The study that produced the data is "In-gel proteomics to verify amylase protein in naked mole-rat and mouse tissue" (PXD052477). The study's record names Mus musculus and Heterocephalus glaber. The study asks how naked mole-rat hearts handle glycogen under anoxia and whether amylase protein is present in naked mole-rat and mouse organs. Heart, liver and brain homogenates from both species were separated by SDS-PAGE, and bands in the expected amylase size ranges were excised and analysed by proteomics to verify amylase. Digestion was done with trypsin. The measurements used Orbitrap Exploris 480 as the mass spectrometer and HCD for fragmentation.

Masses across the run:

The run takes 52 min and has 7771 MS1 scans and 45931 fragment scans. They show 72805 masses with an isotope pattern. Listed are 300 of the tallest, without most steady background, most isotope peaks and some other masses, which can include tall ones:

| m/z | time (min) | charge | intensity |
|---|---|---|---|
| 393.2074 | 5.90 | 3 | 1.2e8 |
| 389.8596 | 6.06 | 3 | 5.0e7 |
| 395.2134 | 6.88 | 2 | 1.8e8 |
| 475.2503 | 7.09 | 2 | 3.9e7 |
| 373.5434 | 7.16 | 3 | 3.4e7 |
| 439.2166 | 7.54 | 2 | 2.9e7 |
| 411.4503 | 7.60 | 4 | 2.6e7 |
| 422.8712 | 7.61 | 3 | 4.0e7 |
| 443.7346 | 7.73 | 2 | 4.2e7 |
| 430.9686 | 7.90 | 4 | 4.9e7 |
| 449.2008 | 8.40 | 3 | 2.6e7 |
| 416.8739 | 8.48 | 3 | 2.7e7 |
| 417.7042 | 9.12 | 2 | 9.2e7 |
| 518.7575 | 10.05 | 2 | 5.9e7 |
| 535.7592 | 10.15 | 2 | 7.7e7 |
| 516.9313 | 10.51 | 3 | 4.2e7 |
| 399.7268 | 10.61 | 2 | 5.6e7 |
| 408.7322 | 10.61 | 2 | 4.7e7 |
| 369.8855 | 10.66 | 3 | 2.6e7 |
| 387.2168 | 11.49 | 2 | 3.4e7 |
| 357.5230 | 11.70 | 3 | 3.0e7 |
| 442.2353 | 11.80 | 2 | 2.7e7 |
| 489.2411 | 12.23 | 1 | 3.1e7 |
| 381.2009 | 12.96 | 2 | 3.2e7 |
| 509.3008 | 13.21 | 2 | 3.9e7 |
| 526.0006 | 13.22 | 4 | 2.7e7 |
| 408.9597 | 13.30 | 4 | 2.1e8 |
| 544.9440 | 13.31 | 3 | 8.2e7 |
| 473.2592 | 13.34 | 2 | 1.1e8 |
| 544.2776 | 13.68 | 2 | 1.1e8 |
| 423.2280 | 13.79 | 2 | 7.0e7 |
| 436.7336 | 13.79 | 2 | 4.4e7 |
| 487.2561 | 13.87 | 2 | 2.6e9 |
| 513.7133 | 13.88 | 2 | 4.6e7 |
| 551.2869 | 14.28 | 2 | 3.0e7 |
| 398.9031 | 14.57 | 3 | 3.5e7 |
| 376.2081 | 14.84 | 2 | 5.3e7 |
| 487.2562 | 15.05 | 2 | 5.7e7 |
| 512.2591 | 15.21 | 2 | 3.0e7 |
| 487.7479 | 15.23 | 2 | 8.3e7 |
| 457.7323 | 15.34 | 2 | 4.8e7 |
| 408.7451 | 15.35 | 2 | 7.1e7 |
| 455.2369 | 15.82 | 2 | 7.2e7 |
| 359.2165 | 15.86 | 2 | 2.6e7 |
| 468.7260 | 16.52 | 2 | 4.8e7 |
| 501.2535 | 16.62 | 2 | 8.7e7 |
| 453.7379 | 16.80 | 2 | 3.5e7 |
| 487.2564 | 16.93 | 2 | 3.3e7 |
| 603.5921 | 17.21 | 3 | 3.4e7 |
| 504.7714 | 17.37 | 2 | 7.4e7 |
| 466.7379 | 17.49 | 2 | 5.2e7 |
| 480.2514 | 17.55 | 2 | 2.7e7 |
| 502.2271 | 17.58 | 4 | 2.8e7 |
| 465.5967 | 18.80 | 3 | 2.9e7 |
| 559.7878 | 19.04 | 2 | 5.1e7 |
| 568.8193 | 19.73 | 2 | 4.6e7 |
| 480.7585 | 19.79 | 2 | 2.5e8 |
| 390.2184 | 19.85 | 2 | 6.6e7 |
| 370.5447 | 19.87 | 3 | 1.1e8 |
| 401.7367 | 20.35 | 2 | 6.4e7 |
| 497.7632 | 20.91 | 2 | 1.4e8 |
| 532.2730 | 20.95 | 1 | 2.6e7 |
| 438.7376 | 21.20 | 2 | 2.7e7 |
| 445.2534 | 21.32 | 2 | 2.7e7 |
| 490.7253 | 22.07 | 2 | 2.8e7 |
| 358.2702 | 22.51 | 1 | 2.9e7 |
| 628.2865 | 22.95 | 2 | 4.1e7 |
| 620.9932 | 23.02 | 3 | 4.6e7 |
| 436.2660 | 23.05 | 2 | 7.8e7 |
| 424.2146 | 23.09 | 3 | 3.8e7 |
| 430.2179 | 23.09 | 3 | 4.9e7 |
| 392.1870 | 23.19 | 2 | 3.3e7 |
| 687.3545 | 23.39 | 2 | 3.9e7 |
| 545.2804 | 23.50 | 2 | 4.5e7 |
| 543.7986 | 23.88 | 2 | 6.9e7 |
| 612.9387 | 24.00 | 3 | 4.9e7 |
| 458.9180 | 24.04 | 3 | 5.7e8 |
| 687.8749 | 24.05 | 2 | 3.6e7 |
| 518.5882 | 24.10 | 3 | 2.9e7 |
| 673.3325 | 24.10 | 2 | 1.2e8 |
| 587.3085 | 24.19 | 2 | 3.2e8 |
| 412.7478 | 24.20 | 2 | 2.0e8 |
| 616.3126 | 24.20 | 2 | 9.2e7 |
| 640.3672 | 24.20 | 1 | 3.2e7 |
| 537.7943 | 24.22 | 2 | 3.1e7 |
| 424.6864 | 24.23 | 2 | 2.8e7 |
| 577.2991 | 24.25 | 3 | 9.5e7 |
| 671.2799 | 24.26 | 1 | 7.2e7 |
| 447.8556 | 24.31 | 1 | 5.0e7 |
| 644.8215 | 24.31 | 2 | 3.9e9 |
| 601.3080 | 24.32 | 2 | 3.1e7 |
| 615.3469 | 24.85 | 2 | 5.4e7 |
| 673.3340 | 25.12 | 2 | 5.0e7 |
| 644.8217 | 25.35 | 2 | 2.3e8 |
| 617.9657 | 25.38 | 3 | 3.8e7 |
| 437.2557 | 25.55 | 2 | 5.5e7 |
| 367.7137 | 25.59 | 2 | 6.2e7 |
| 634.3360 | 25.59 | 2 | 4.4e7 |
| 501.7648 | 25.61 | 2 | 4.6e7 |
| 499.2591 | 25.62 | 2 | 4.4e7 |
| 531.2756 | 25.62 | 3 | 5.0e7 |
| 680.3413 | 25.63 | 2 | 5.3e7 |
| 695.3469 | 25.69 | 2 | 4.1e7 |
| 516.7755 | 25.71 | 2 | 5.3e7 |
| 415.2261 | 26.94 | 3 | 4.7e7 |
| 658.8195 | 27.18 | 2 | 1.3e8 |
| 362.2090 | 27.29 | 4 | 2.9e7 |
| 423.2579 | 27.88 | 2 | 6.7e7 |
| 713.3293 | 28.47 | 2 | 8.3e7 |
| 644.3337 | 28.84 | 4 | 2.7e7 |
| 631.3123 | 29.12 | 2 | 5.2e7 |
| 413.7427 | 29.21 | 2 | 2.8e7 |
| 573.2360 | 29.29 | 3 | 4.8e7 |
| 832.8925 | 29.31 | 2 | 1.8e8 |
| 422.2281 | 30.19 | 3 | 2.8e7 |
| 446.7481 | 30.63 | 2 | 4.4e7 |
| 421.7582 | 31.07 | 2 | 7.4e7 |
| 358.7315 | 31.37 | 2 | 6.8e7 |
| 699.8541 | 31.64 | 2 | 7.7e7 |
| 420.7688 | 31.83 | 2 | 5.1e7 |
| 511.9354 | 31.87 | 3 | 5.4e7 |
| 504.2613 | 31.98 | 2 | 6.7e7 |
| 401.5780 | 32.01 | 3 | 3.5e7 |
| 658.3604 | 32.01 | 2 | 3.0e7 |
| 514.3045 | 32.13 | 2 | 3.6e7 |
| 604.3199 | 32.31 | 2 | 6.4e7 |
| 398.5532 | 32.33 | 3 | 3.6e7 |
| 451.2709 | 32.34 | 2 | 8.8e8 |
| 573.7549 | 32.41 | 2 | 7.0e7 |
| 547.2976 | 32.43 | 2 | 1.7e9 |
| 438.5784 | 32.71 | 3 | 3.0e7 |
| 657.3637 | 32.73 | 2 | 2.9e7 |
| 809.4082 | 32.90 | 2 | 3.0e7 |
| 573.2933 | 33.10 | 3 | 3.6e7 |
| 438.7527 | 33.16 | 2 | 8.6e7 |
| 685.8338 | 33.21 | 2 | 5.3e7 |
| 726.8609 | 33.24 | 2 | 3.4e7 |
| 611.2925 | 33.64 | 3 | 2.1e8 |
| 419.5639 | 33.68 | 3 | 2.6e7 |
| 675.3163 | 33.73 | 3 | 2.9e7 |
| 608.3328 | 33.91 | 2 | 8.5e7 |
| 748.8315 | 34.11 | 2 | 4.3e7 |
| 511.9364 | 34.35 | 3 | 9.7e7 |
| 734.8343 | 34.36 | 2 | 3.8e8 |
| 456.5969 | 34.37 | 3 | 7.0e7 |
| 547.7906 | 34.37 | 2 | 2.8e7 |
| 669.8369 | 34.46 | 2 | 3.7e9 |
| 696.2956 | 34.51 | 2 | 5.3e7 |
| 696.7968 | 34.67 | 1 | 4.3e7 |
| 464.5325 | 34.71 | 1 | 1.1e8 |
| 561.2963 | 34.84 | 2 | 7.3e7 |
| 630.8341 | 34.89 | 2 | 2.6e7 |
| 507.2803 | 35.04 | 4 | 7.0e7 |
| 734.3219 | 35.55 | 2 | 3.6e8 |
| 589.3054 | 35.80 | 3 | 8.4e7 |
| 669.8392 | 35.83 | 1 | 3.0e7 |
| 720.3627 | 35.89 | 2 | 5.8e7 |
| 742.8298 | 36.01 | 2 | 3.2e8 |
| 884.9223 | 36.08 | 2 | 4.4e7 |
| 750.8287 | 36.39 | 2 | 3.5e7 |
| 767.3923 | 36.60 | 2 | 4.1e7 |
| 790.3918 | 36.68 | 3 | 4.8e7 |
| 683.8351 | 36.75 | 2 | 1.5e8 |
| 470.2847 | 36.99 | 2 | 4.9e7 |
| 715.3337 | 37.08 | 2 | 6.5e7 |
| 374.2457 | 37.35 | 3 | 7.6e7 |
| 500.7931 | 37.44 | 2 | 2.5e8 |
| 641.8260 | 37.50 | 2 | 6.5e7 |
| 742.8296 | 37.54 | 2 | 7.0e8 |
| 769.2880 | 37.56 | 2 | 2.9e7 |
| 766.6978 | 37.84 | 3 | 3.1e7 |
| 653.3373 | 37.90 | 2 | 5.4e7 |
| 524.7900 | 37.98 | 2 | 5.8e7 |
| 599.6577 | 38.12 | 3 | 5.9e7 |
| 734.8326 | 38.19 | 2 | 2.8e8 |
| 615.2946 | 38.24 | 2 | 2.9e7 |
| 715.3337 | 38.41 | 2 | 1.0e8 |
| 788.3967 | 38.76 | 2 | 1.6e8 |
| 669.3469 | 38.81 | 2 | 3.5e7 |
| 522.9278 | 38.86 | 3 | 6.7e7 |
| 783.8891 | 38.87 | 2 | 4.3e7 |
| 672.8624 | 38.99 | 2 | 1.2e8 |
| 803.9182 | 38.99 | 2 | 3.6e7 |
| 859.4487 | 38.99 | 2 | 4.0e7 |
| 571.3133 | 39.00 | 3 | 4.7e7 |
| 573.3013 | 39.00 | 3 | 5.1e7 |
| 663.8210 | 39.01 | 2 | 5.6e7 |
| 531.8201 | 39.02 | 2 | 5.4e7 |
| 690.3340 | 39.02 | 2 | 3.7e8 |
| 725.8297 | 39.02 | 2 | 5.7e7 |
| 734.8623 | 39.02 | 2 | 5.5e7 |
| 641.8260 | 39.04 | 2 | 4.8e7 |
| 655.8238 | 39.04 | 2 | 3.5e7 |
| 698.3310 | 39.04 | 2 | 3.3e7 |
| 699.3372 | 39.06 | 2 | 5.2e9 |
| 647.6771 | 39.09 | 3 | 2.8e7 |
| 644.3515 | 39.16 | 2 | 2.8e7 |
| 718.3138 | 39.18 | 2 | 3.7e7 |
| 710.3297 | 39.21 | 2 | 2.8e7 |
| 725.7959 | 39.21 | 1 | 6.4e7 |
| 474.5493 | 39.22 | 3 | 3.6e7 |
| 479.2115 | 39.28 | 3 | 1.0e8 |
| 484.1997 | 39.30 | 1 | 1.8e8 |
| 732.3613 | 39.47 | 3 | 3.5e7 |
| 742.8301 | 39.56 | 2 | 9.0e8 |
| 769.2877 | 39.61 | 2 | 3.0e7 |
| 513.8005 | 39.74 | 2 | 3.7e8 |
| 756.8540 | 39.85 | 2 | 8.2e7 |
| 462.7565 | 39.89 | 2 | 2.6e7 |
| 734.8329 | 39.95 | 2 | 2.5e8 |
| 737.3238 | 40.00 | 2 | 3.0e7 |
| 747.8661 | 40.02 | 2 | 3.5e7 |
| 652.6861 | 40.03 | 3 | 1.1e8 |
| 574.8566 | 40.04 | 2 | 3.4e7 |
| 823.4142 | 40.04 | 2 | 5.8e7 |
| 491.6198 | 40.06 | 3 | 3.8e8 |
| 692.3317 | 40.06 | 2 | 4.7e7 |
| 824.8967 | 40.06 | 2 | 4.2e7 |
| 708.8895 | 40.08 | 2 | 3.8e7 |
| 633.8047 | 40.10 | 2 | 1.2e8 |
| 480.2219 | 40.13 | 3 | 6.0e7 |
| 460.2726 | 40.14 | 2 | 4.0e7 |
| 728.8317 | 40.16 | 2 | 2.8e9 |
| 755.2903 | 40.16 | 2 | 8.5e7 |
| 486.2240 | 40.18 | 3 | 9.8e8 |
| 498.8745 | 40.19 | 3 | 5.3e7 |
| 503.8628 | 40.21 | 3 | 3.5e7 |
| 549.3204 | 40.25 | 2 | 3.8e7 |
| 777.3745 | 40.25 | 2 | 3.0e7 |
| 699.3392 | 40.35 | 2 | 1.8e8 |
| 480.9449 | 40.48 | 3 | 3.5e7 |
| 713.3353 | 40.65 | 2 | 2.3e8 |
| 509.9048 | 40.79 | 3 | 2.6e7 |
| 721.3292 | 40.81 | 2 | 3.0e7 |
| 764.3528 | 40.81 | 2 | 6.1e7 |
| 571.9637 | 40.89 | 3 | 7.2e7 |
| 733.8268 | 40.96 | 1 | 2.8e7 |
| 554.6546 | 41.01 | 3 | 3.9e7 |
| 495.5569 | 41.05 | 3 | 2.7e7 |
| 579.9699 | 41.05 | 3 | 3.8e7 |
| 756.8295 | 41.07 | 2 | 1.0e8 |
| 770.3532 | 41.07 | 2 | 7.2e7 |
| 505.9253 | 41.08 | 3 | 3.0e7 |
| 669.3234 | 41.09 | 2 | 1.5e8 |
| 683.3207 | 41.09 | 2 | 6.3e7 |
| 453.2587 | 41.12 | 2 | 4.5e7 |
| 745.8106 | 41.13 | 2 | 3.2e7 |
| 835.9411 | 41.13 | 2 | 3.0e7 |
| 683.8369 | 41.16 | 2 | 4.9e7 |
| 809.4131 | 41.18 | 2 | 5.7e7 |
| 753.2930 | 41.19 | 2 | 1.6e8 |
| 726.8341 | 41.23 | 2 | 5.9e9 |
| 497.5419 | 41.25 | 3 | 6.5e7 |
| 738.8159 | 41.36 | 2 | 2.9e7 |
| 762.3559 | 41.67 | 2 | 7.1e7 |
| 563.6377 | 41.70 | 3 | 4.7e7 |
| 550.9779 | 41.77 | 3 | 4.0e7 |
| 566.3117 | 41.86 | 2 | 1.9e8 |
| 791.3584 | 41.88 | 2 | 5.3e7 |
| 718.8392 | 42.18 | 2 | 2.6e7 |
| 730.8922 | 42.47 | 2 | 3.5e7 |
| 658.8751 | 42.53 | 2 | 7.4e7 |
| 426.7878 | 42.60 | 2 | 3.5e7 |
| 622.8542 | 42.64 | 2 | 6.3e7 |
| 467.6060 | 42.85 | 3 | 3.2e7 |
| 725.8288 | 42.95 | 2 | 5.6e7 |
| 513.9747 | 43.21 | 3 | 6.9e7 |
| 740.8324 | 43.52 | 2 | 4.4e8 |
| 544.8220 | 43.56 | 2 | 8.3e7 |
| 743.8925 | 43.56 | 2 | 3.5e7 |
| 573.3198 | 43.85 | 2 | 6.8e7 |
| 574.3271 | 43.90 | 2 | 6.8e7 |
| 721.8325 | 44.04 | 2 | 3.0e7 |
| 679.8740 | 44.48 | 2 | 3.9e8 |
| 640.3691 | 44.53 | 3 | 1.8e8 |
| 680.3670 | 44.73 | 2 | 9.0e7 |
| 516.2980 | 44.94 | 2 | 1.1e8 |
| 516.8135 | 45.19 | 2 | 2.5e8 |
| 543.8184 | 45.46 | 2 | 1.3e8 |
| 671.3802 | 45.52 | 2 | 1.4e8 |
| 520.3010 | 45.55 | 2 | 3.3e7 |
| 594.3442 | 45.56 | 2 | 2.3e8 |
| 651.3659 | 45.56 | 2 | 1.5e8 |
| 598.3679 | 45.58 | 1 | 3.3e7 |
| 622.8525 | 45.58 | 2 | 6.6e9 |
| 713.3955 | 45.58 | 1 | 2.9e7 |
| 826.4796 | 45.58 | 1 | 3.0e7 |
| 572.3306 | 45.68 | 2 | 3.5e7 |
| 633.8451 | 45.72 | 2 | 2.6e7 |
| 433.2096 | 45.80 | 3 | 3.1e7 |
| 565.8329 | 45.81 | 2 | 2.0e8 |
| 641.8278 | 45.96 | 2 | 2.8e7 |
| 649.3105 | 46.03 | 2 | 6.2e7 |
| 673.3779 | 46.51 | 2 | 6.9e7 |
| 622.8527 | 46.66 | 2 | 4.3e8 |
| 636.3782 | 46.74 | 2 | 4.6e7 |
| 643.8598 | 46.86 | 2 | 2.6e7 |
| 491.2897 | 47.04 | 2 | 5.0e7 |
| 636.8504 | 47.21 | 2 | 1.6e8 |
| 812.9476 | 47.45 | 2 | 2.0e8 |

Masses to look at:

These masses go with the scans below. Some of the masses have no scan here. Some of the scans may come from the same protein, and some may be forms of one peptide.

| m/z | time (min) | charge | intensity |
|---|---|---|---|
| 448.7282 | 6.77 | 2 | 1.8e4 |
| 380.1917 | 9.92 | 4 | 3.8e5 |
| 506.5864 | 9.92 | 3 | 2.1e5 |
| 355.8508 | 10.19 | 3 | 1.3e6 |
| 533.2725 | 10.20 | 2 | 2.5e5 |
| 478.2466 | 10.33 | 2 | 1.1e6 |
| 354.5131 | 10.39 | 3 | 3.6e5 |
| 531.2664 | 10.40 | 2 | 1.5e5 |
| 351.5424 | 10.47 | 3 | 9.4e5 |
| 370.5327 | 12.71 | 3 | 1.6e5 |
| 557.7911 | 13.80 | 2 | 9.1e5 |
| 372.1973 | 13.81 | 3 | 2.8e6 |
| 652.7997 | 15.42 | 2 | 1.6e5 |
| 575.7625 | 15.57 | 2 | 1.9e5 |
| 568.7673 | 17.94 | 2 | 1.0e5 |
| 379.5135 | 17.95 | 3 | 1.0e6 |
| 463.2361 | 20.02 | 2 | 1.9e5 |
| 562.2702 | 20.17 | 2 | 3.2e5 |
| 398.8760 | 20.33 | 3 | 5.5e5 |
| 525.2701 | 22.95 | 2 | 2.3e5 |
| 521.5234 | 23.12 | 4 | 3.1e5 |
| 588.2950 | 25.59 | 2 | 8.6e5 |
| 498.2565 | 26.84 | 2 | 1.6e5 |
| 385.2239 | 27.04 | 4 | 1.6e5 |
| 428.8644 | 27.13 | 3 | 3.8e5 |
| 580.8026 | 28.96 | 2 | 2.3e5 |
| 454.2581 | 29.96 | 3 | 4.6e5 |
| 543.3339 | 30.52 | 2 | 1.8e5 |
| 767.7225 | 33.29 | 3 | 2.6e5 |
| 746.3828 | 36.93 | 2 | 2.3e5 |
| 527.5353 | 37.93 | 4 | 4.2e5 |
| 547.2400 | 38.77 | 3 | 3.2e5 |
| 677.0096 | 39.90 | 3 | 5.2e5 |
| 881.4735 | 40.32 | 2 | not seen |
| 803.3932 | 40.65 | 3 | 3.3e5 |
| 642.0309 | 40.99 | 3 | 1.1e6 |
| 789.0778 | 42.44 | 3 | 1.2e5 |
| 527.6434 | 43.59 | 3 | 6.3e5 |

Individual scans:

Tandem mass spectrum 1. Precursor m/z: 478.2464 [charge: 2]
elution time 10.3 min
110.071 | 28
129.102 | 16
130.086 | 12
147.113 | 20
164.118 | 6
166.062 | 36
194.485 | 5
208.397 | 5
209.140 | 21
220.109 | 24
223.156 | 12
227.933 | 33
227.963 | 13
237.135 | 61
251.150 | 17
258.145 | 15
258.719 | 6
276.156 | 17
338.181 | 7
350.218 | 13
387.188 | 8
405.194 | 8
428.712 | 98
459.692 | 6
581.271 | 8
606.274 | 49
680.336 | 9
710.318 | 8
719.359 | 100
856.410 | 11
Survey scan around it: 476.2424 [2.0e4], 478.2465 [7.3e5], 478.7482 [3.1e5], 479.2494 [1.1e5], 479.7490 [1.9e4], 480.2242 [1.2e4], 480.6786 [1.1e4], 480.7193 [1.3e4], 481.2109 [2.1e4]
Call: VHLSNEEK 99%
Source protein: Hemoglobin subunit beta (LOC101696428, A0A0A7HRP5, Heterocephalus glaber) (or a close relative)
Labelled peaks: y1 = 147.113; y2 = 276.156; y5 = 606.274; y6 = 719.359; y7 = 856.410; y7^2+ = 428.712; b2 = 237.135; b3 = 350.218; b6 = 680.336; y1-18 = 129.102; y1-17 = 130.086; y2-18 = 258.145; y3-18 = 387.188; a2 = 209.140; int. HL-28 = 223.156; int. HL = 251.150; int. HLS = 338.181; immonium H = 110.071

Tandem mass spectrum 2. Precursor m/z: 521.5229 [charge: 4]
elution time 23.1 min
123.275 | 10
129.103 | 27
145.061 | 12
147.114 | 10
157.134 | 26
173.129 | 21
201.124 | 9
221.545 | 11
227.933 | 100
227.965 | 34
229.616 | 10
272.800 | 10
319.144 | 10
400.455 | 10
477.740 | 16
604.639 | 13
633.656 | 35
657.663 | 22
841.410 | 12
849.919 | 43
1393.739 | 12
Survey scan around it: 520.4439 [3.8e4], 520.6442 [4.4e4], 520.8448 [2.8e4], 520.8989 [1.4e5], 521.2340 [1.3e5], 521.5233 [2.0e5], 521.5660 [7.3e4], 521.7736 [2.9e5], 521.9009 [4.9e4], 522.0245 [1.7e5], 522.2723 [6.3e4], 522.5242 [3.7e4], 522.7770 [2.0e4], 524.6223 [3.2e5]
Call: not identified

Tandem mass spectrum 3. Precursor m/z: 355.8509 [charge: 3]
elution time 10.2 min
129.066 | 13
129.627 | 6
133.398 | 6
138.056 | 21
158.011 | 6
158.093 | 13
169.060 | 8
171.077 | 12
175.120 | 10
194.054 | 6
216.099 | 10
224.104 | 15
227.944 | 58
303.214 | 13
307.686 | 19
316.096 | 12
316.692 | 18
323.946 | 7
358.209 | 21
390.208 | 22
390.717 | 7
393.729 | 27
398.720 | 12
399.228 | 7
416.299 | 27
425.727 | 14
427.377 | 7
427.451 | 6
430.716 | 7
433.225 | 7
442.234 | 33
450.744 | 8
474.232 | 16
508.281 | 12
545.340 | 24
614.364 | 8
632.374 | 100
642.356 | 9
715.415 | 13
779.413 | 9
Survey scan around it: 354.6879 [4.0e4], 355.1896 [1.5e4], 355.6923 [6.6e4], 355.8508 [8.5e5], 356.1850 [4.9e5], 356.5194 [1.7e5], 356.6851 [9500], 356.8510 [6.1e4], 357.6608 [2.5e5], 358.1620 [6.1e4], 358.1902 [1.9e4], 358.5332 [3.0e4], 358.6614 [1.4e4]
Call: TNAM(+15.99)SEIKR 99%
Source protein: Drebrin-like protein (DBNL, A0A0P6JDI5, Heterocephalus glaber)
Labelled peaks: y1 = 175.120; y2 = 303.214; y3 = 416.299; y4 = 545.340; y5 = 632.374; y5^2+ = 316.692; y6 = 779.413; y6^2+ = 390.208; y7^2+ = 425.727; b2 = 216.099; y1-17 = 158.093; y5-18 = 614.364; y5-18^2+ = 307.686; y6-64 = 715.415; y6-64^2+ = 358.209; y7-64^2+ = 393.729; y8-17^2+ = 474.232

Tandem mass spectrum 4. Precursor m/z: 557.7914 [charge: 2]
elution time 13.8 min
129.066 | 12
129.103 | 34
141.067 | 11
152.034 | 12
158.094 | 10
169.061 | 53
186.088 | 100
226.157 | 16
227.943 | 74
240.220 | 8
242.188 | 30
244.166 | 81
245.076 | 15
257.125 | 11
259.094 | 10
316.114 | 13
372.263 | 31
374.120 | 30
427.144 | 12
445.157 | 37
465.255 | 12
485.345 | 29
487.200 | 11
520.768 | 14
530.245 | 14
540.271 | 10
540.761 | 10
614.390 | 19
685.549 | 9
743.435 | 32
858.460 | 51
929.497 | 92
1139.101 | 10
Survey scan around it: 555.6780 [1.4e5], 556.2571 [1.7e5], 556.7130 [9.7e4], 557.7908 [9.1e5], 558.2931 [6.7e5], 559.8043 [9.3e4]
Call: GQADEELKPK 99%
Source protein: Tyrosine--tRNA ligase (Yars, A0AAX6PFA6, Heterocephalus glaber)
Labelled peaks: y2 = 244.166; y3 = 372.263; y4 = 485.345; y5 = 614.390; y6 = 743.435; y7 = 858.460; y8 = 929.497; y8^2+ = 465.255; b2 = 186.088; b3 = 257.125; y1-18 = 129.103; y2-18 = 226.157; y9-17^2+ = 520.768; b2-17 = 169.061; a2 = 158.094; int. LK = 242.188; int. DE = 245.076; int. EE = 259.094; int. ADE = 316.114; int. DEE = 374.120; int. ADEE = 445.157

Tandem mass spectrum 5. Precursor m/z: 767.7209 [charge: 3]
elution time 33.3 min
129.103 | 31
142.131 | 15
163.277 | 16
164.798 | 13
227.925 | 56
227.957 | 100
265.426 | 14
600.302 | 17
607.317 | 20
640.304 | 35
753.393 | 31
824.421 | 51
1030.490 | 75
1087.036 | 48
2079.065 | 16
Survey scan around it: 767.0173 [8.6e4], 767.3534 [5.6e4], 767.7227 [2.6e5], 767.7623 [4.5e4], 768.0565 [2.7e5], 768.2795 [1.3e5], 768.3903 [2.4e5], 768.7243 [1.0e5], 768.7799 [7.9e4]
Call: KLNITRDEQDTYAINSYTR 90%
Source protein: Acetyl-CoA acetyltransferase, mitochondrial (ACAT1, A0A0P6JFX5, Heterocephalus glaber)
Labelled peaks: y5 = 640.304; y6 = 753.393; y7 = 824.421; y17^2+ = 1030.490; y18^2+ = 1087.036; b10^2+ = 607.317

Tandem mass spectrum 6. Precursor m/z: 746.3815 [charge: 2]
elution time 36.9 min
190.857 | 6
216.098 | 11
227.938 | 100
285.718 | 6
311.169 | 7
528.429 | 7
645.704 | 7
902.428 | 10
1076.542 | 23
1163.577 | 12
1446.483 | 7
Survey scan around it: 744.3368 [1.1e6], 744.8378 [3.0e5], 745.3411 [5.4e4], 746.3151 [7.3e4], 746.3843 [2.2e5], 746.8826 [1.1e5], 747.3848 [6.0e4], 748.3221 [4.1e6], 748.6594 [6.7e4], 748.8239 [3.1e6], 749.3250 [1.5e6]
Call: NTLSPDEVSSLTTK 60%
Source protein: Reticulon (Rtn4, A0AAX6Q450, Heterocephalus glaber), if the peptide is right
Labelled peaks: y10 = 1076.542; y11 = 1163.577; b2 = 216.098; b3-18 = 311.169

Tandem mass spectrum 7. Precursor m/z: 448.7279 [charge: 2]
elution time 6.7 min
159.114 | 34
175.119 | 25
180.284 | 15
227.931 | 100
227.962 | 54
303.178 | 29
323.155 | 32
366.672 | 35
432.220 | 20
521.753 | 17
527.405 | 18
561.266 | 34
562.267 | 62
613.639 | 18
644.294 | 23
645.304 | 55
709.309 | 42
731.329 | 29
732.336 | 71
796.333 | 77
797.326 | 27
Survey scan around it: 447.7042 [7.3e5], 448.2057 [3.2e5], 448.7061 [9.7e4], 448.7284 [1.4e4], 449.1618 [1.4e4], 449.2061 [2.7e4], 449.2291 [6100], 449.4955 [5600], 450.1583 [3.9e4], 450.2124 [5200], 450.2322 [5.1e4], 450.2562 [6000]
Call: no peptide assigned

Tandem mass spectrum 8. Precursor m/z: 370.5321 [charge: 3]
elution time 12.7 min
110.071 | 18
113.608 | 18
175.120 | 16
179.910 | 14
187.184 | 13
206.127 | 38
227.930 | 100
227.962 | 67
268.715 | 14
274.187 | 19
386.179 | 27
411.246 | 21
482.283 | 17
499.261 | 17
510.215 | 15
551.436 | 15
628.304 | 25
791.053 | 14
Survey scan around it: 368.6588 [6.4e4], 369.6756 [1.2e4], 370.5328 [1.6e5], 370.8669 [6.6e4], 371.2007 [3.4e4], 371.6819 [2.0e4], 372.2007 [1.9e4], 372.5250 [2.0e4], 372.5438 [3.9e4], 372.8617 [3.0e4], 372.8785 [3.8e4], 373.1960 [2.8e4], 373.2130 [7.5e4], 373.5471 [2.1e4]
Call: NRDLEAHVR 99%
Source protein: Myotonin-protein kinase (Dmpk, P54265, Mus musculus)
Labelled peaks: y1 = 175.120; y2 = 274.187; y3 = 411.246; y3^2+ = 206.127; y4 = 482.283; b3 = 386.179; b4 = 499.261; b5 = 628.304; immonium H = 110.071

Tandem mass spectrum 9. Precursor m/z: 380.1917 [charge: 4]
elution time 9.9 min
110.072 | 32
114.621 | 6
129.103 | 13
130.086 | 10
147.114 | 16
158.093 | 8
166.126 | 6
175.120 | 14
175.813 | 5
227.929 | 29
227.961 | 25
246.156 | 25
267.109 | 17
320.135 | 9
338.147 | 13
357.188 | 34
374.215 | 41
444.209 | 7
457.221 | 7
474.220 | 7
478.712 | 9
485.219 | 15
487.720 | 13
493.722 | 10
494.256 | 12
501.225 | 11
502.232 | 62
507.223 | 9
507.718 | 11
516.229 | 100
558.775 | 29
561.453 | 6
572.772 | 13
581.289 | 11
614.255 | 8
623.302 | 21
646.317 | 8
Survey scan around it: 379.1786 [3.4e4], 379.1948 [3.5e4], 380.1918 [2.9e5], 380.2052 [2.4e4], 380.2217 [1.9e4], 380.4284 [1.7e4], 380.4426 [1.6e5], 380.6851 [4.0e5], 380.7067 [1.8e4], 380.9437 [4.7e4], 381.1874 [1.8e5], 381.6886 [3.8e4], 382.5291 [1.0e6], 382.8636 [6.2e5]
Call: NREDRESSGLQAR 99%
Source protein: Drebrin-like protein (DBNL, A0A0P6JDI5, Heterocephalus glaber)
Labelled peaks: y1 = 175.120; y2 = 246.156; y3 = 374.215; b7^2+ = 444.209; b8^2+ = 487.720; b9^2+ = 516.229; b10^2+ = 572.772; y1-17 = 158.093; y3-17 = 357.188; b8-18^2+ = 478.712; b9-18^2+ = 507.223; b9-17^2+ = 507.718

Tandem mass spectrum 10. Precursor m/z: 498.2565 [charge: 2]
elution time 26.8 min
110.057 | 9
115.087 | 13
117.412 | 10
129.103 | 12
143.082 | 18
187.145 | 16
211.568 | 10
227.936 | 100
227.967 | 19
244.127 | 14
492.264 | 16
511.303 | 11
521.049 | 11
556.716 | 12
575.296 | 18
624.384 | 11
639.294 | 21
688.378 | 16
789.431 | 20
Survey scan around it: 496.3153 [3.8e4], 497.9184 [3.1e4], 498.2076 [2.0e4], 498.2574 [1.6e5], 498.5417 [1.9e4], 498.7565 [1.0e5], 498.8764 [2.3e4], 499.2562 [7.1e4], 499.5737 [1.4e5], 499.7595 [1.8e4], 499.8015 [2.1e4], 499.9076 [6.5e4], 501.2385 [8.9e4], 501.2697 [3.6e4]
Call: AATLM(+15.99)M(+15.99)LGR 70%
Source protein: DnaJ homolog subfamily C member 7 (Dnajc7, A0AAX6PT23, Heterocephalus glaber), if the peptide is right
Labelled peaks: y4 = 492.264; y5 = 639.294; b2 = 143.082; b3 = 244.127; y5-64 = 575.296; y6-64 = 688.378; y7-64 = 789.431; a2 = 115.087

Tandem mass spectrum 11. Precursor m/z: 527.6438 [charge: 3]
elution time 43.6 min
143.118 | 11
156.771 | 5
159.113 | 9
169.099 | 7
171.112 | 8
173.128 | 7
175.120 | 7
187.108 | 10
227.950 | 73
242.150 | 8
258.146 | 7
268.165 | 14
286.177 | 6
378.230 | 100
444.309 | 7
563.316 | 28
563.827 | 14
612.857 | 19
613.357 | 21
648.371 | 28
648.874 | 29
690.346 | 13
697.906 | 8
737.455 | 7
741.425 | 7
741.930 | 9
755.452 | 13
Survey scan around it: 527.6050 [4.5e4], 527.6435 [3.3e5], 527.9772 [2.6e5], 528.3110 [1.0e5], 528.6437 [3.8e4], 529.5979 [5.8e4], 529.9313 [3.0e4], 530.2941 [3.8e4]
Call: VSVAVAALDPVDLRR 99%
Source protein: Myomesin-2 (GW7_11203, G5AYM2, Heterocephalus glaber)
Labelled peaks: y1 = 175.120; y3 = 444.309; y6 = 755.452; y6^2+ = 378.230; y10^2+ = 563.316; y11^2+ = 612.857; y12^2+ = 648.371; y13^2+ = 697.906; y14^2+ = 741.425; b2 = 187.108; b3 = 286.177; y6-18 = 737.455; b2-18 = 169.099; b3-18 = 268.165; a2 = 159.113; int. VA-28 = 143.118; int. VA = 171.112; int. AVA = 242.150; int. SVA = 258.146; y11^2+ M+1 = 613.357; y12^2+ M+1 = 648.874; y14^2+ M+1 = 741.930

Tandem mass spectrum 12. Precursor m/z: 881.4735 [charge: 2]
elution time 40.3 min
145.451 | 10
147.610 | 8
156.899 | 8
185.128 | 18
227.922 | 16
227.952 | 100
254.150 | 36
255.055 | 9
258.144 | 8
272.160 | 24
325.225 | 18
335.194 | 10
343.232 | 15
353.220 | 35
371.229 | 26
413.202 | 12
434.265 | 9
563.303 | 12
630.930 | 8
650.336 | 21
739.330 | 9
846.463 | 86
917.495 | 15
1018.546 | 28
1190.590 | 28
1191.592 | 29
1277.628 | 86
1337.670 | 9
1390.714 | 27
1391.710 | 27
Call: LASVLSGDTAPVSEVTSK isolated at M+1 99%
Source protein: Dipeptidyl peptidase 3 (DPP3, A0A0P6JC08, Heterocephalus glaber)
Labelled peaks: y3 = 335.194; y4 = 434.265; y5 = 563.303; y6 = 650.336; y8 = 846.463; y9 = 917.495; y10 = 1018.546; y12 = 1190.590; y13 = 1277.628; y14 = 1390.714; b2 = 185.128; b3 = 272.160; b4 = 371.229; b3-18 = 254.150; b4-18 = 353.220; a4 = 343.232; int. ASV = 258.144; int. PVSE = 413.202; y12 M+1 = 1191.592; y14 M+1 = 1391.710

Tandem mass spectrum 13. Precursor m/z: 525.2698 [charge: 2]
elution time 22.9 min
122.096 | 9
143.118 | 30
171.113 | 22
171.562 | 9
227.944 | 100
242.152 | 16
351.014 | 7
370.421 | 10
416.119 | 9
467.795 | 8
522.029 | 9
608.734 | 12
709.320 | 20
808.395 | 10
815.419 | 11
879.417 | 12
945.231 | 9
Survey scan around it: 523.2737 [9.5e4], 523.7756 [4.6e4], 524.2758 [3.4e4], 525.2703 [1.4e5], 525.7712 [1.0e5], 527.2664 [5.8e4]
Call: GLAVNM(+15.99)VDSK 90%
Source protein: ATP-dependent RNA helicase DDX19A (Ddx19a, Q61655, Mus musculus)
Labelled peaks: y6 = 709.320; y7 = 808.395; y8 = 879.417; b2 = 171.113; b3 = 242.152; a2 = 143.118

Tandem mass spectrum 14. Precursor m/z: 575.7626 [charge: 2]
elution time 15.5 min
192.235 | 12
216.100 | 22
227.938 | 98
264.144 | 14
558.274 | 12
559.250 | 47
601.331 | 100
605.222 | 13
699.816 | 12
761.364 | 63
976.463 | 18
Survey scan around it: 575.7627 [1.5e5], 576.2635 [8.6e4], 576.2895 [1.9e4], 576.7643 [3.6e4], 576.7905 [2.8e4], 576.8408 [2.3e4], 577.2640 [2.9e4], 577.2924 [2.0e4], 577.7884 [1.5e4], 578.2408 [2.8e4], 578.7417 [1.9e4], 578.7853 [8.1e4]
Call: SSSQC(+57.02)PESIR 90%
Source protein: Torsin-1A-interacting protein 1 (TOR1AIP1, A0A0P6IZ59, Heterocephalus glaber)
Labelled peaks: y5 = 601.331; y6 = 761.364; y8 = 976.463; int. SQ = 216.100

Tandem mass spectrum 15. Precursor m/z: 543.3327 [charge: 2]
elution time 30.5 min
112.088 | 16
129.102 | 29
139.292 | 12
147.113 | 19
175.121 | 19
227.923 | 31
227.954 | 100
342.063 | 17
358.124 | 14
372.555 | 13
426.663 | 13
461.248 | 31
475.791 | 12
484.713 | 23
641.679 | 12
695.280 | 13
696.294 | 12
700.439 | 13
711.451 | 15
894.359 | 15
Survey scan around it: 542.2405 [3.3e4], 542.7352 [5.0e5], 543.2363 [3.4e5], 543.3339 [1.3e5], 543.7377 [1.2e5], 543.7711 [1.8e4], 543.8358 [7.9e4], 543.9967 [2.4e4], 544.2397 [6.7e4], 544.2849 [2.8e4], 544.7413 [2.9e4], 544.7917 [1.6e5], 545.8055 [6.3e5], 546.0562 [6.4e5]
Call: no confident match

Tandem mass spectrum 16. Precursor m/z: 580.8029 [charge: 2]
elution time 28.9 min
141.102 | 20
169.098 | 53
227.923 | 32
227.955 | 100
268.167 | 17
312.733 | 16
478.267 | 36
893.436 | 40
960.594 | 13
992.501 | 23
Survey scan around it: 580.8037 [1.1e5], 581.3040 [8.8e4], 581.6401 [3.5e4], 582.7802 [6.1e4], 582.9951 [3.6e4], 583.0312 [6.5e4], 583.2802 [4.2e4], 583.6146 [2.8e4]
Call: PAVTQDAPSFK 90%
Source protein: Thioredoxin-dependent peroxide reductase, mitochondrial (Prdx3, A0AAX6NX32, Heterocephalus glaber)
Labelled peaks: y4 = 478.267; y8 = 893.436; y9 = 992.501; b2 = 169.098; b3 = 268.167; a2 = 141.102

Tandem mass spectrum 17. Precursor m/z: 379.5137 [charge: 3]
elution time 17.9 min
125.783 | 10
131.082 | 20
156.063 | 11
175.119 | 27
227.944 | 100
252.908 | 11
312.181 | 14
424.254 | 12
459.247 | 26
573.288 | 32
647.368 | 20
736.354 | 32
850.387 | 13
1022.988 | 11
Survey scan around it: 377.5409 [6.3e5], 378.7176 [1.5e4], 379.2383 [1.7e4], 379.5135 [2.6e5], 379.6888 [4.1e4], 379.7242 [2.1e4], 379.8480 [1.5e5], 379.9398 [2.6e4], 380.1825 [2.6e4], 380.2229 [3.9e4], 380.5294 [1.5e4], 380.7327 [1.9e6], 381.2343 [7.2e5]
Call: ASGANYNFHR 99%
Source protein: Drebrin-like protein (DBNL, A0A0P6JDI5, Heterocephalus glaber)
Labelled peaks: y1 = 175.119; y2 = 312.181; y3 = 459.247; y4 = 573.288; y5 = 736.354; y6 = 850.387; a2 = 131.082

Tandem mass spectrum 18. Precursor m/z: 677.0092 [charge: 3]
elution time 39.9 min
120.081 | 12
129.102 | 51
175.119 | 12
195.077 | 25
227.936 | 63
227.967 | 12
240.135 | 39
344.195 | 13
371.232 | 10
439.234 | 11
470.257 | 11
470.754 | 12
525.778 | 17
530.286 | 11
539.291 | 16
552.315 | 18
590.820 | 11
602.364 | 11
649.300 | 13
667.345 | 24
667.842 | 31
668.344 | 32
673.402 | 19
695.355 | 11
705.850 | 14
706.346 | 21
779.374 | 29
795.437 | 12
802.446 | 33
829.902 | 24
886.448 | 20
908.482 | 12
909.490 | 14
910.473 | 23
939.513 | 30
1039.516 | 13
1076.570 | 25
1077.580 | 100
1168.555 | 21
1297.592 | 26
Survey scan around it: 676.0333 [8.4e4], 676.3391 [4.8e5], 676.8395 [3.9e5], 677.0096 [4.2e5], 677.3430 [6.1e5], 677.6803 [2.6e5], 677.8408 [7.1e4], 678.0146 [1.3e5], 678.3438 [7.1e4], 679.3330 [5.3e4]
Call: EKLTFLEEEDKDLYTR 99%
Source protein: Dipeptidyl peptidase 3 (DPP3, A0A0P6JC08, Heterocephalus glaber)
Labelled peaks: y1 = 175.119; y3 = 439.234; y4 = 552.315; y5 = 667.345; y6 = 795.437; y7 = 910.473; y8 = 1039.516; y9 = 1168.555; y10 = 1297.592; y10^2+ = 649.300; y11^2+ = 705.850; y12^2+ = 779.374; y13^2+ = 829.902; y14^2+ = 886.448; b3 = 371.232; b2-18 = 240.135; immonium F = 120.081; y11^2+ M+1 = 706.346

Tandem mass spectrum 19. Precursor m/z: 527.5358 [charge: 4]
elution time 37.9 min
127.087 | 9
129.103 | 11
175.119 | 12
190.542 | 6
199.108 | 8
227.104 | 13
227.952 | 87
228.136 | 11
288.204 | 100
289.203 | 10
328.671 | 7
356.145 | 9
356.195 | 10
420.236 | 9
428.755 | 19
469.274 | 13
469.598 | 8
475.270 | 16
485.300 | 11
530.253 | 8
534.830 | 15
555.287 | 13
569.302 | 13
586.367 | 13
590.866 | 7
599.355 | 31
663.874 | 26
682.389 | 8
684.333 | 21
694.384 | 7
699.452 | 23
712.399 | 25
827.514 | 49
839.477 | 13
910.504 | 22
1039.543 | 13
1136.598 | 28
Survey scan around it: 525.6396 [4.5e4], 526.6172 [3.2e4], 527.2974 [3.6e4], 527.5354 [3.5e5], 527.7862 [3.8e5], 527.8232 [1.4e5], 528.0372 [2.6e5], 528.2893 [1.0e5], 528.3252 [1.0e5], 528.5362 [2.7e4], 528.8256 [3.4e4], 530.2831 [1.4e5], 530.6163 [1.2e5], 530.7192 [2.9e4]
Call: GPAKNSEPEEVIPSRLDIR 99%
Source protein: Tyrosine--tRNA ligase (Yars, A0AAX6PFA6, Heterocephalus glaber)
Labelled peaks: y1 = 175.119; y2 = 288.204; y7^2+ = 428.755; y8^2+ = 485.300; y9^2+ = 534.830; y10^2+ = 599.355; y11^2+ = 663.874; y12^2+ = 712.399; y12^3+ = 475.270; b6 = 555.287; b7 = 684.333; y7-17 = 839.477; y7-17^2+ = 420.236; a2 = 127.087; int. EP-28 = 199.108; int. EP = 227.104; int. EPE = 356.145; int. PSRLD = 569.302; int. PSRLDI = 682.389

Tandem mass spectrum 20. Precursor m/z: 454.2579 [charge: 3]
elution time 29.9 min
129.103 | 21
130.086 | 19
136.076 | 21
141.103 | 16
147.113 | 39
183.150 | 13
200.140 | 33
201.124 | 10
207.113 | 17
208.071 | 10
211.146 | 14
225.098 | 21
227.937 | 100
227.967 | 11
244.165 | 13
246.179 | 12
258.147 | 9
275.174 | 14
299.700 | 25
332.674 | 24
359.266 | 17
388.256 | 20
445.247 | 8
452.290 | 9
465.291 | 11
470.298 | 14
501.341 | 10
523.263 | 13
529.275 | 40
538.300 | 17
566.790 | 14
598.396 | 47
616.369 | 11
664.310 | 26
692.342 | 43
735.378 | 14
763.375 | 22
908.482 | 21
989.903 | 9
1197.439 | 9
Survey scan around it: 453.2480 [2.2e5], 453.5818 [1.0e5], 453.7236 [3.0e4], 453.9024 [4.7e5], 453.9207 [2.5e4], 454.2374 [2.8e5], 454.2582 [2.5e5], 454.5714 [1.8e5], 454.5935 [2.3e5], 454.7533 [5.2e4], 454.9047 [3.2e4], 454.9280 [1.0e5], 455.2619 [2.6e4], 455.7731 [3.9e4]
Call: VTRGDYAPILQK 85%; or VTRGDYAPIIQK 10%
Mass alone cannot separate the I and L versions.
Source protein: Dipeptidyl peptidase 3 (DPP3, A0A0P6JC08, Heterocephalus glaber)
Labelled peaks, taking the likeliest candidate: y1 = 147.113; y2 = 275.174; y3 = 388.256; y4 = 501.341; y5 = 598.396; y5^2+ = 299.700; b2 = 201.124; b5 = 529.275; b6 = 692.342; b7 = 763.375; y1-18 = 129.103; y1-17 = 130.086; y2-17 = 258.147; a7 = 735.378; int. YAPI = 445.247; int. PILQ = 452.290; immonium Y = 136.076

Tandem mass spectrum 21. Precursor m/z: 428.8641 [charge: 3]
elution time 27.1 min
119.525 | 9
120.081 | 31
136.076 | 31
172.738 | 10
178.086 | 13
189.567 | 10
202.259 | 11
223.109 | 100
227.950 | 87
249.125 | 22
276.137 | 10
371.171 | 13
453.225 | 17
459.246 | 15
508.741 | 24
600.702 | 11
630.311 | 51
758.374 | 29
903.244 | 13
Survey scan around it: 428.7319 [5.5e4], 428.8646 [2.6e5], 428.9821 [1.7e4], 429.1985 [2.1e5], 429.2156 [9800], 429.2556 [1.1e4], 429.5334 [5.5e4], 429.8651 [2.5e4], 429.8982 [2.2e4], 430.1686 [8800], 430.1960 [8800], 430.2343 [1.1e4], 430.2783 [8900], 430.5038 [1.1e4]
Call: SYEFQGNHFR 90%
Source protein: Dipeptidyl peptidase 3 (DPP3, A0A0P6JC08, Heterocephalus glaber)
Labelled peaks: y3 = 459.246; y5 = 630.311; y6 = 758.374; y7^2+ = 453.225; y6-17^2+ = 371.171; y8-18^2+ = 508.741; a2 = 223.109; int. FQ = 276.137; immonium F = 120.081; immonium Y = 136.076

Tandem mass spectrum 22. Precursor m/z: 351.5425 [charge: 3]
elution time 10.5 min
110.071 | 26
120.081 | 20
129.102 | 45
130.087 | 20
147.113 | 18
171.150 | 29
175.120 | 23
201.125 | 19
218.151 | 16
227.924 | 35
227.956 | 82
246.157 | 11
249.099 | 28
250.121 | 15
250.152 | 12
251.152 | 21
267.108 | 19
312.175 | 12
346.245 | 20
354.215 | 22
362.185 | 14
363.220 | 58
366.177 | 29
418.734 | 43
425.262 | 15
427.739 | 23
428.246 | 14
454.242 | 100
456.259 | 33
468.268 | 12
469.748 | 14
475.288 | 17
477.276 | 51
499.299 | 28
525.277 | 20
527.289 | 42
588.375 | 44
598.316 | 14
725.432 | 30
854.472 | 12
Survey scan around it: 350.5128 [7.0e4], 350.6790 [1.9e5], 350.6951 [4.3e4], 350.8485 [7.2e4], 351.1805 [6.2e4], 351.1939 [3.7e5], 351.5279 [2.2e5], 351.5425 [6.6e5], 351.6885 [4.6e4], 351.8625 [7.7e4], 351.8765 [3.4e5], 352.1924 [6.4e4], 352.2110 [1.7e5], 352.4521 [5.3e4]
Call: VVEHLEKAK 99%
Source protein: Dipeptidyl peptidase 3 (DPP3, A0A0P6JC08, Heterocephalus glaber)
Labelled peaks: y1 = 147.113; y2 = 218.151; y3 = 346.245; y4 = 475.288; y5 = 588.375; y6 = 725.432; y6^2+ = 363.220; y7 = 854.472; y7^2+ = 427.739; y8^2+ = 477.276; y1-18 = 129.102; y1-17 = 130.087; y2-17 = 201.125; y6-18^2+ = 354.215; y7-18^2+ = 418.734; y8-18^2+ = 468.268; a2 = 171.150; int. EH-18 = 249.099; int. HL = 251.152; int. EH = 267.108; int. VEH = 366.177; immonium H = 110.071

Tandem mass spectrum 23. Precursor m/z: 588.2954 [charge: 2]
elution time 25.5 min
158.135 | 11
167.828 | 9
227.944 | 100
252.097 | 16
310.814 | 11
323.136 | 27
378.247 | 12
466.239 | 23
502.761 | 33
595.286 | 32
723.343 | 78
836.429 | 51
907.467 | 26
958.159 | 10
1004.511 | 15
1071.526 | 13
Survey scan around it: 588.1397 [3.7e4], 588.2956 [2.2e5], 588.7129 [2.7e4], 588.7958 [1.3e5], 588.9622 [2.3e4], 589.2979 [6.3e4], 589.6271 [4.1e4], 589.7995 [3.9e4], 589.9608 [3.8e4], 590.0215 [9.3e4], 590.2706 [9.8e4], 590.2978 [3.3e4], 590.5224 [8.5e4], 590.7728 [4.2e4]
Call: NGPALQEAYGR 99%
Source protein: Drebrin-like protein (DBNL, A0A0P6JDI5, Heterocephalus glaber)
Labelled peaks: y4 = 466.239; y5 = 595.286; y6 = 723.343; y7 = 836.429; y8 = 907.467; y9 = 1004.511; y9^2+ = 502.761; b3-17 = 252.097; b4-17 = 323.136

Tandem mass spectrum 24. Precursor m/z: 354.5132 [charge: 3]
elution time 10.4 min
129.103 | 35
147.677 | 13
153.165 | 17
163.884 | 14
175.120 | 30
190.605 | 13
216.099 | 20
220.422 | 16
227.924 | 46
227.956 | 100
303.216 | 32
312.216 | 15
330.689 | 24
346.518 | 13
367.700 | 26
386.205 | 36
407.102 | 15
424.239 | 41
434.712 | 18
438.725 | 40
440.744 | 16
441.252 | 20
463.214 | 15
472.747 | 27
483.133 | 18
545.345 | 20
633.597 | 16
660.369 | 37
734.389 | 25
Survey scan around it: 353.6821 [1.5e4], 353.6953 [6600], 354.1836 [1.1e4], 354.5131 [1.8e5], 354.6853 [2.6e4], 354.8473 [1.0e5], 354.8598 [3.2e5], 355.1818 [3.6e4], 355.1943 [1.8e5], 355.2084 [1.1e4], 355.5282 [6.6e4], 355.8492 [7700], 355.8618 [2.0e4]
Call: NASEDEIKR 90%
Source protein: DnaJ homolog subfamily C member 7 (Dnajc7, A0AAX6PT23, Heterocephalus glaber)
Labelled peaks: y1 = 175.120; y2 = 303.216; y4 = 545.345; y5 = 660.369; y5^2+ = 330.689; y7^2+ = 438.725; y6-18^2+ = 386.205

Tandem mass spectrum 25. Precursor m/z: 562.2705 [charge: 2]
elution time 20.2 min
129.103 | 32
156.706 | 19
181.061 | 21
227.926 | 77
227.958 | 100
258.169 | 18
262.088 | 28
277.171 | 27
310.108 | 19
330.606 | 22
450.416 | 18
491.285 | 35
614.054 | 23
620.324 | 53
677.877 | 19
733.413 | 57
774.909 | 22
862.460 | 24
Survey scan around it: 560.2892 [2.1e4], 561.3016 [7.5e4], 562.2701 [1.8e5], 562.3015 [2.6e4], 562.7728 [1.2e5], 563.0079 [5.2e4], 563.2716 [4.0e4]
Call: M(+15.99)NELEASSVK 90%
Source protein: Torsin-1A-interacting protein 1 (TOR1AIP1, A0A0P6IZ59, Heterocephalus glaber)
Labelled peaks: y5 = 491.285; y6 = 620.324; y7 = 733.413; y8 = 862.460; b2 = 262.088; y1-18 = 129.103

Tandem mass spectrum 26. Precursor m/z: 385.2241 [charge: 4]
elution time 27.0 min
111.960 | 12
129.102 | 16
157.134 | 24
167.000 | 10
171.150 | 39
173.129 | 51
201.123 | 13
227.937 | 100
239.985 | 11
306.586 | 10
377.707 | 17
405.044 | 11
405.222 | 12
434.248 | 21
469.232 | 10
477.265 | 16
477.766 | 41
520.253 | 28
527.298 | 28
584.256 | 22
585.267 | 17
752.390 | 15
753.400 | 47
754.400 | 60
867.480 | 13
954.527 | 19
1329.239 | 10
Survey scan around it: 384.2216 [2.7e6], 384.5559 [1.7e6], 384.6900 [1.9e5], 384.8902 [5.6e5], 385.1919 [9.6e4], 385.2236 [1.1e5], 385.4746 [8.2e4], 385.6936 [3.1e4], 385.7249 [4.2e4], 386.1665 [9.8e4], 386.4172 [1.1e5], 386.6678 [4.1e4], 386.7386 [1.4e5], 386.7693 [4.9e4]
Call: none found

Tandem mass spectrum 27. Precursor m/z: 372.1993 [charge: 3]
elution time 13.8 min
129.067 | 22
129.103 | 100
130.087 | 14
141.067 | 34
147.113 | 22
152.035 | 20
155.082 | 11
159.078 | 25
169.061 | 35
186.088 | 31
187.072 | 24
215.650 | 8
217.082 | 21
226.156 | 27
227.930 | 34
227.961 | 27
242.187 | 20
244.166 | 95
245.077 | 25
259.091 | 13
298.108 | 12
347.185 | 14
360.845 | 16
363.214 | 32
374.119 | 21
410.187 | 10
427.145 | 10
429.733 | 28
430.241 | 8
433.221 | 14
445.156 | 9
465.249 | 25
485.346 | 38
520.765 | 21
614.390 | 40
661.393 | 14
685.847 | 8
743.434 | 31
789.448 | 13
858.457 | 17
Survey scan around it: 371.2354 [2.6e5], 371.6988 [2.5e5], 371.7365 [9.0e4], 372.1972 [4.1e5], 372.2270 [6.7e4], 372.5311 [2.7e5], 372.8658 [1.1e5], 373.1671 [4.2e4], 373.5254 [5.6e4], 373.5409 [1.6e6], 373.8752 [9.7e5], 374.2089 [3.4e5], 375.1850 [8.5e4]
The same neutral mass as scan 4, at another charge and at about the same time. The peaks in common include that scan's b2, y2, y4, y5, y6, y7 and y8^2+.
Call: GQADEELKPK 90%
Source protein: Tyrosine--tRNA ligase (Yars, A0AAX6PFA6, Heterocephalus glaber)
Labelled peaks: y1 = 147.113; y2 = 244.166; y4 = 485.346; y5 = 614.390; y6 = 743.434; y7 = 858.457; y7^2+ = 429.733; y8^2+ = 465.249; b2 = 186.088; y1-18 = 129.103; y1-17 = 130.087; y2-18 = 226.156; y6-18^2+ = 363.214; y9-17^2+ = 520.765; b2-17 = 169.061; int. AD-28 = 159.078; int. AD = 187.072; int. DE-28 = 217.082; int. LK = 242.187; int. DE = 245.077; int. EE = 259.091; int. DEE = 374.119; int. ADEE = 445.156

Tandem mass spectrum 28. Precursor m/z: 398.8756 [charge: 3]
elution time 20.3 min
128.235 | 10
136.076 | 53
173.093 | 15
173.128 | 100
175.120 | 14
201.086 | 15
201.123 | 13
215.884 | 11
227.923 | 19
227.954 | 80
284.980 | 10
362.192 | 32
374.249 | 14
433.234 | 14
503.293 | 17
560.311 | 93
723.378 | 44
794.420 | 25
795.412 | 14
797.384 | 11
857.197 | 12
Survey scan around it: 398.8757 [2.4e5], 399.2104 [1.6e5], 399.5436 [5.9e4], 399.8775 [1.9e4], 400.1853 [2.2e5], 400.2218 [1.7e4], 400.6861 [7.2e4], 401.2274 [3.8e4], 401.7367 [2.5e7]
Call: SLEAAYGEAKR 99%
Source protein: Myomesin-2 (GW7_11203, G5AYM2, Heterocephalus glaber)
Labelled peaks: y1 = 175.120; y3 = 374.249; y4 = 503.293; y5 = 560.311; y6 = 723.378; y6^2+ = 362.192; y7 = 794.420; y8^2+ = 433.234; b2 = 201.123; a2 = 173.128; int. EA-28 = 173.093; int. EA = 201.086; immonium Y = 136.076

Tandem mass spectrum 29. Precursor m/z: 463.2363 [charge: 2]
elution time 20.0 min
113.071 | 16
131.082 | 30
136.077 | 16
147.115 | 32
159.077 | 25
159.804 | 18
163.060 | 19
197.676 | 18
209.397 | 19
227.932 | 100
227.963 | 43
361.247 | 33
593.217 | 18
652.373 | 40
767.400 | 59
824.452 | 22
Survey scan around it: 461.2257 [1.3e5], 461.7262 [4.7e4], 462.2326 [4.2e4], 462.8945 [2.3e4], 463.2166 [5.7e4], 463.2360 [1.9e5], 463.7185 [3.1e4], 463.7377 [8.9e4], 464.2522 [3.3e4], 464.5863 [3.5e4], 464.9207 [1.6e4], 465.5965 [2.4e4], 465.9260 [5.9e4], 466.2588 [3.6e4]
Call: GTDYQLTK 80%
Source protein: Tyrosine--tRNA ligase (Yars, A0AAX6PFA6, Heterocephalus glaber), if the peptide is right
Labelled peaks: y1 = 147.115; y3 = 361.247; y5 = 652.373; y6 = 767.400; b2 = 159.077; a2 = 131.082; immonium Y = 136.077

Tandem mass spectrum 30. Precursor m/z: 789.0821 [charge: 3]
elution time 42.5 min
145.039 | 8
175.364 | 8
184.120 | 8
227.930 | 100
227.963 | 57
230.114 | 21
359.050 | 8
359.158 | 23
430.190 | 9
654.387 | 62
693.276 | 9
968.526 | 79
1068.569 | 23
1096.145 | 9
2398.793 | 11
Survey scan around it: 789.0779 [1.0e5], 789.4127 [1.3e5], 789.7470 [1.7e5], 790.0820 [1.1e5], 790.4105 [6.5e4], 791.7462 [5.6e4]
Call: TQEAPVTSEDPVISLC(+57.02)RPPLR 60%
Source protein: Torsin-1A-interacting protein 1 (TOR1AIP1, A0A0P6IZ59, Heterocephalus glaber), if the peptide is right
Labelled peaks: y11^2+ = 654.387; y17^2+ = 968.526; y19^2+ = 1068.569; b2 = 230.114; b3 = 359.158; b4 = 430.190

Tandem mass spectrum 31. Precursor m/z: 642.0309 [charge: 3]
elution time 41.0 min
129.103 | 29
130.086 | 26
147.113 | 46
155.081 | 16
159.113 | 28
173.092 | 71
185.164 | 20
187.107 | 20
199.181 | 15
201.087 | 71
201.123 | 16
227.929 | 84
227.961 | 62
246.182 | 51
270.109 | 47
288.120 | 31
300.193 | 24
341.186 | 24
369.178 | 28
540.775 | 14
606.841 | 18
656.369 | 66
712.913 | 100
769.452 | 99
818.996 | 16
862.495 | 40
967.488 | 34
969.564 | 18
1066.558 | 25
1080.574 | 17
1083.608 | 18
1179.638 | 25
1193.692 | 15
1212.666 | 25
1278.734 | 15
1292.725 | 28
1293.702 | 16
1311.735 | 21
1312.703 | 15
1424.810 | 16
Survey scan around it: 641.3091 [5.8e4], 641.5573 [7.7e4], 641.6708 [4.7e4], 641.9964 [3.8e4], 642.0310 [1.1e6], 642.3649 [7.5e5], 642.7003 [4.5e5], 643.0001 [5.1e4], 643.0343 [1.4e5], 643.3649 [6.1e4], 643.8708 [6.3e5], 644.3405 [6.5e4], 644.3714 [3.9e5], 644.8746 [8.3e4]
Call: AESVILVENPREEIVVK 99%
Source protein: Reticulon (Rtn4, A0AAX6Q450, Heterocephalus glaber)
Labelled peaks: y1 = 147.113; y2 = 246.182; y8 = 969.564; y9 = 1083.608; y10 = 1212.666; y10^2+ = 606.841; y11 = 1311.735; y11^2+ = 656.369; y12 = 1424.810; y12^2+ = 712.913; y13^2+ = 769.452; y14^2+ = 818.996; y15^2+ = 862.495; b2 = 201.087; b3 = 288.120; y1-18 = 129.103; y1-17 = 130.086; y11-18 = 1293.702; b3-18 = 270.109; b4-18 = 369.178; a2 = 173.092; int. SV-28 = 159.113; int. SV = 187.107; int. SVI = 300.193

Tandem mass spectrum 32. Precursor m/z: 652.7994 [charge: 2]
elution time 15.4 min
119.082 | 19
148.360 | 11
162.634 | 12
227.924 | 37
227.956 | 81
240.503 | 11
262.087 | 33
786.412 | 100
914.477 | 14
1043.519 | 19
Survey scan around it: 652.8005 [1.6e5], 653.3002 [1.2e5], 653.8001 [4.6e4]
Call: TC(+57.02)EQPQEVASR 90%
Source protein: Drebrin-like protein (DBNL, A0A0P6JDI5, Heterocephalus glaber)
Labelled peaks: y7 = 786.412; y8 = 914.477; y9 = 1043.519; b2 = 262.087

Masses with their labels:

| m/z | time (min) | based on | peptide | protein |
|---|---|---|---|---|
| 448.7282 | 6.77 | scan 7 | unknown | - |
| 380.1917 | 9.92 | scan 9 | NREDRESSGLQAR | DBNL |
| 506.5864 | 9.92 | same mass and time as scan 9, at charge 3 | NREDRESSGLQAR | DBNL |
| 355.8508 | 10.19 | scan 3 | TNAM(+15.99)SEIKR | DBNL |
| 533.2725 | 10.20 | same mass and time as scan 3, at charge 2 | TNAM(+15.99)SEIKR | DBNL |
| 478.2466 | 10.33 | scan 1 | VHLSNEEK | Hemoglobin subunit beta (A0A0A7HRP5) (or a close relative) |
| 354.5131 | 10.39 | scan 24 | NASEDEIKR | Dnajc7 |
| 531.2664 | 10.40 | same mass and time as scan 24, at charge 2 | NASEDEIKR | Dnajc7 |
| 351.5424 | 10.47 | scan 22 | VVEHLEKAK | DPP3 |
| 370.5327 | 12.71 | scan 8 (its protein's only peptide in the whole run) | NRDLEAHVR | Dmpk (rests on one peptide) |
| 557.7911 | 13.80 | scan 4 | GQADEELKPK | Yars |
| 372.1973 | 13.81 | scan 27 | GQADEELKPK | Yars |
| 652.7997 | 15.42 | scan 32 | TC(+57.02)EQPQEVASR | DBNL |
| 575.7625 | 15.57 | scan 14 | SSSQC(+57.02)PESIR | TOR1AIP1 |
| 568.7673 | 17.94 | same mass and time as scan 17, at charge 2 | ASGANYNFHR | DBNL |
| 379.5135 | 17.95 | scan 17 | ASGANYNFHR | DBNL |
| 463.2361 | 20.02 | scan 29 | GTDYQLTK (uncertain) | Yars, if the peptide is right |
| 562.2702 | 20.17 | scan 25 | M(+15.99)NELEASSVK | TOR1AIP1 |
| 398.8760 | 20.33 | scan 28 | SLEAAYGEAKR | Myomesin-2 (G5AYM2) |
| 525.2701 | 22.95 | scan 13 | GLAVNM(+15.99)VDSK | Ddx19a |
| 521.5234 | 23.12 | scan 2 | unknown | - |
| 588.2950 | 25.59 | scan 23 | NGPALQEAYGR | DBNL |
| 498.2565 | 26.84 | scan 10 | AATLM(+15.99)M(+15.99)LGR (uncertain) | Dnajc7, if the peptide is right |
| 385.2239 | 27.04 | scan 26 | unknown | - |
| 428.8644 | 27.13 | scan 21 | SYEFQGNHFR | DPP3 |
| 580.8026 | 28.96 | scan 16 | PAVTQDAPSFK | Prdx3 |
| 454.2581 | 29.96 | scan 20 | VTRGDYAPILQK | DPP3 |
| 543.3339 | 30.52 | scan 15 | unknown | - |
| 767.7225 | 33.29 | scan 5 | KLNITRDEQDTYAINSYTR | ACAT1 |
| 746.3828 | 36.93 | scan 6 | NTLSPDEVSSLTTK (uncertain) | Rtn4, if the peptide is right |
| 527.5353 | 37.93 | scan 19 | GPAKNSEPEEVIPSRLDIR | Yars |
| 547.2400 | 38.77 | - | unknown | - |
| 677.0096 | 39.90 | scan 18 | EKLTFLEEEDKDLYTR | DPP3 |
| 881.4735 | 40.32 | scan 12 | LASVLSGDTAPVSEVTSK isolated at M+1 | DPP3 |
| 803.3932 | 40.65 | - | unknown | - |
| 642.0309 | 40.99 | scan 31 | AESVILVENPREEIVVK | Rtn4 |
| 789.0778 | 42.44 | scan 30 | TQEAPVTSEDPVISLC(+57.02)RPPLR (uncertain) | TOR1AIP1, if the peptide is right |
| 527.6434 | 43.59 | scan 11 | VSVAVAALDPVDLRR | Myomesin-2 (G5AYM2) |

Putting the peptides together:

- Scans 3, 9, 17, 23 and 32: 5 peptides of Drebrin-like protein (DBNL, A0A0P6JDI5, Heterocephalus glaber). These scans cover residues 8-18, 135-144, 165-173 and 236-259 of its 433 residues.
- Scans 4, 19 and 27: 2 peptides of Tyrosine--tRNA ligase (Yars, A0AAX6PFA6, Heterocephalus glaber). These scans cover residues 389-407 and 511-520 of its 564 residues. Scan 29 may belong here too.
- Scans 11 and 28: 2 peptides of Myomesin-2 (GW7_11203, G5AYM2, Heterocephalus glaber). These scans cover residues 278-288 and 658-672 of its 1779 residues.
- Scans 12, 18, 20, 21 and 22: 5 peptides of Dipeptidyl peptidase 3 (DPP3, A0A0P6JC08, Heterocephalus glaber). These scans cover residues 216-233, 236-266 and 422-437 of its 737 residues.
- Scans 14 and 25: 2 peptides of Torsin-1A-interacting protein 1 (TOR1AIP1, A0A0P6IZ59, Heterocephalus glaber). These scans cover residues 215-224 and 267-276 of its 614 residues. Scan 30 may belong here too.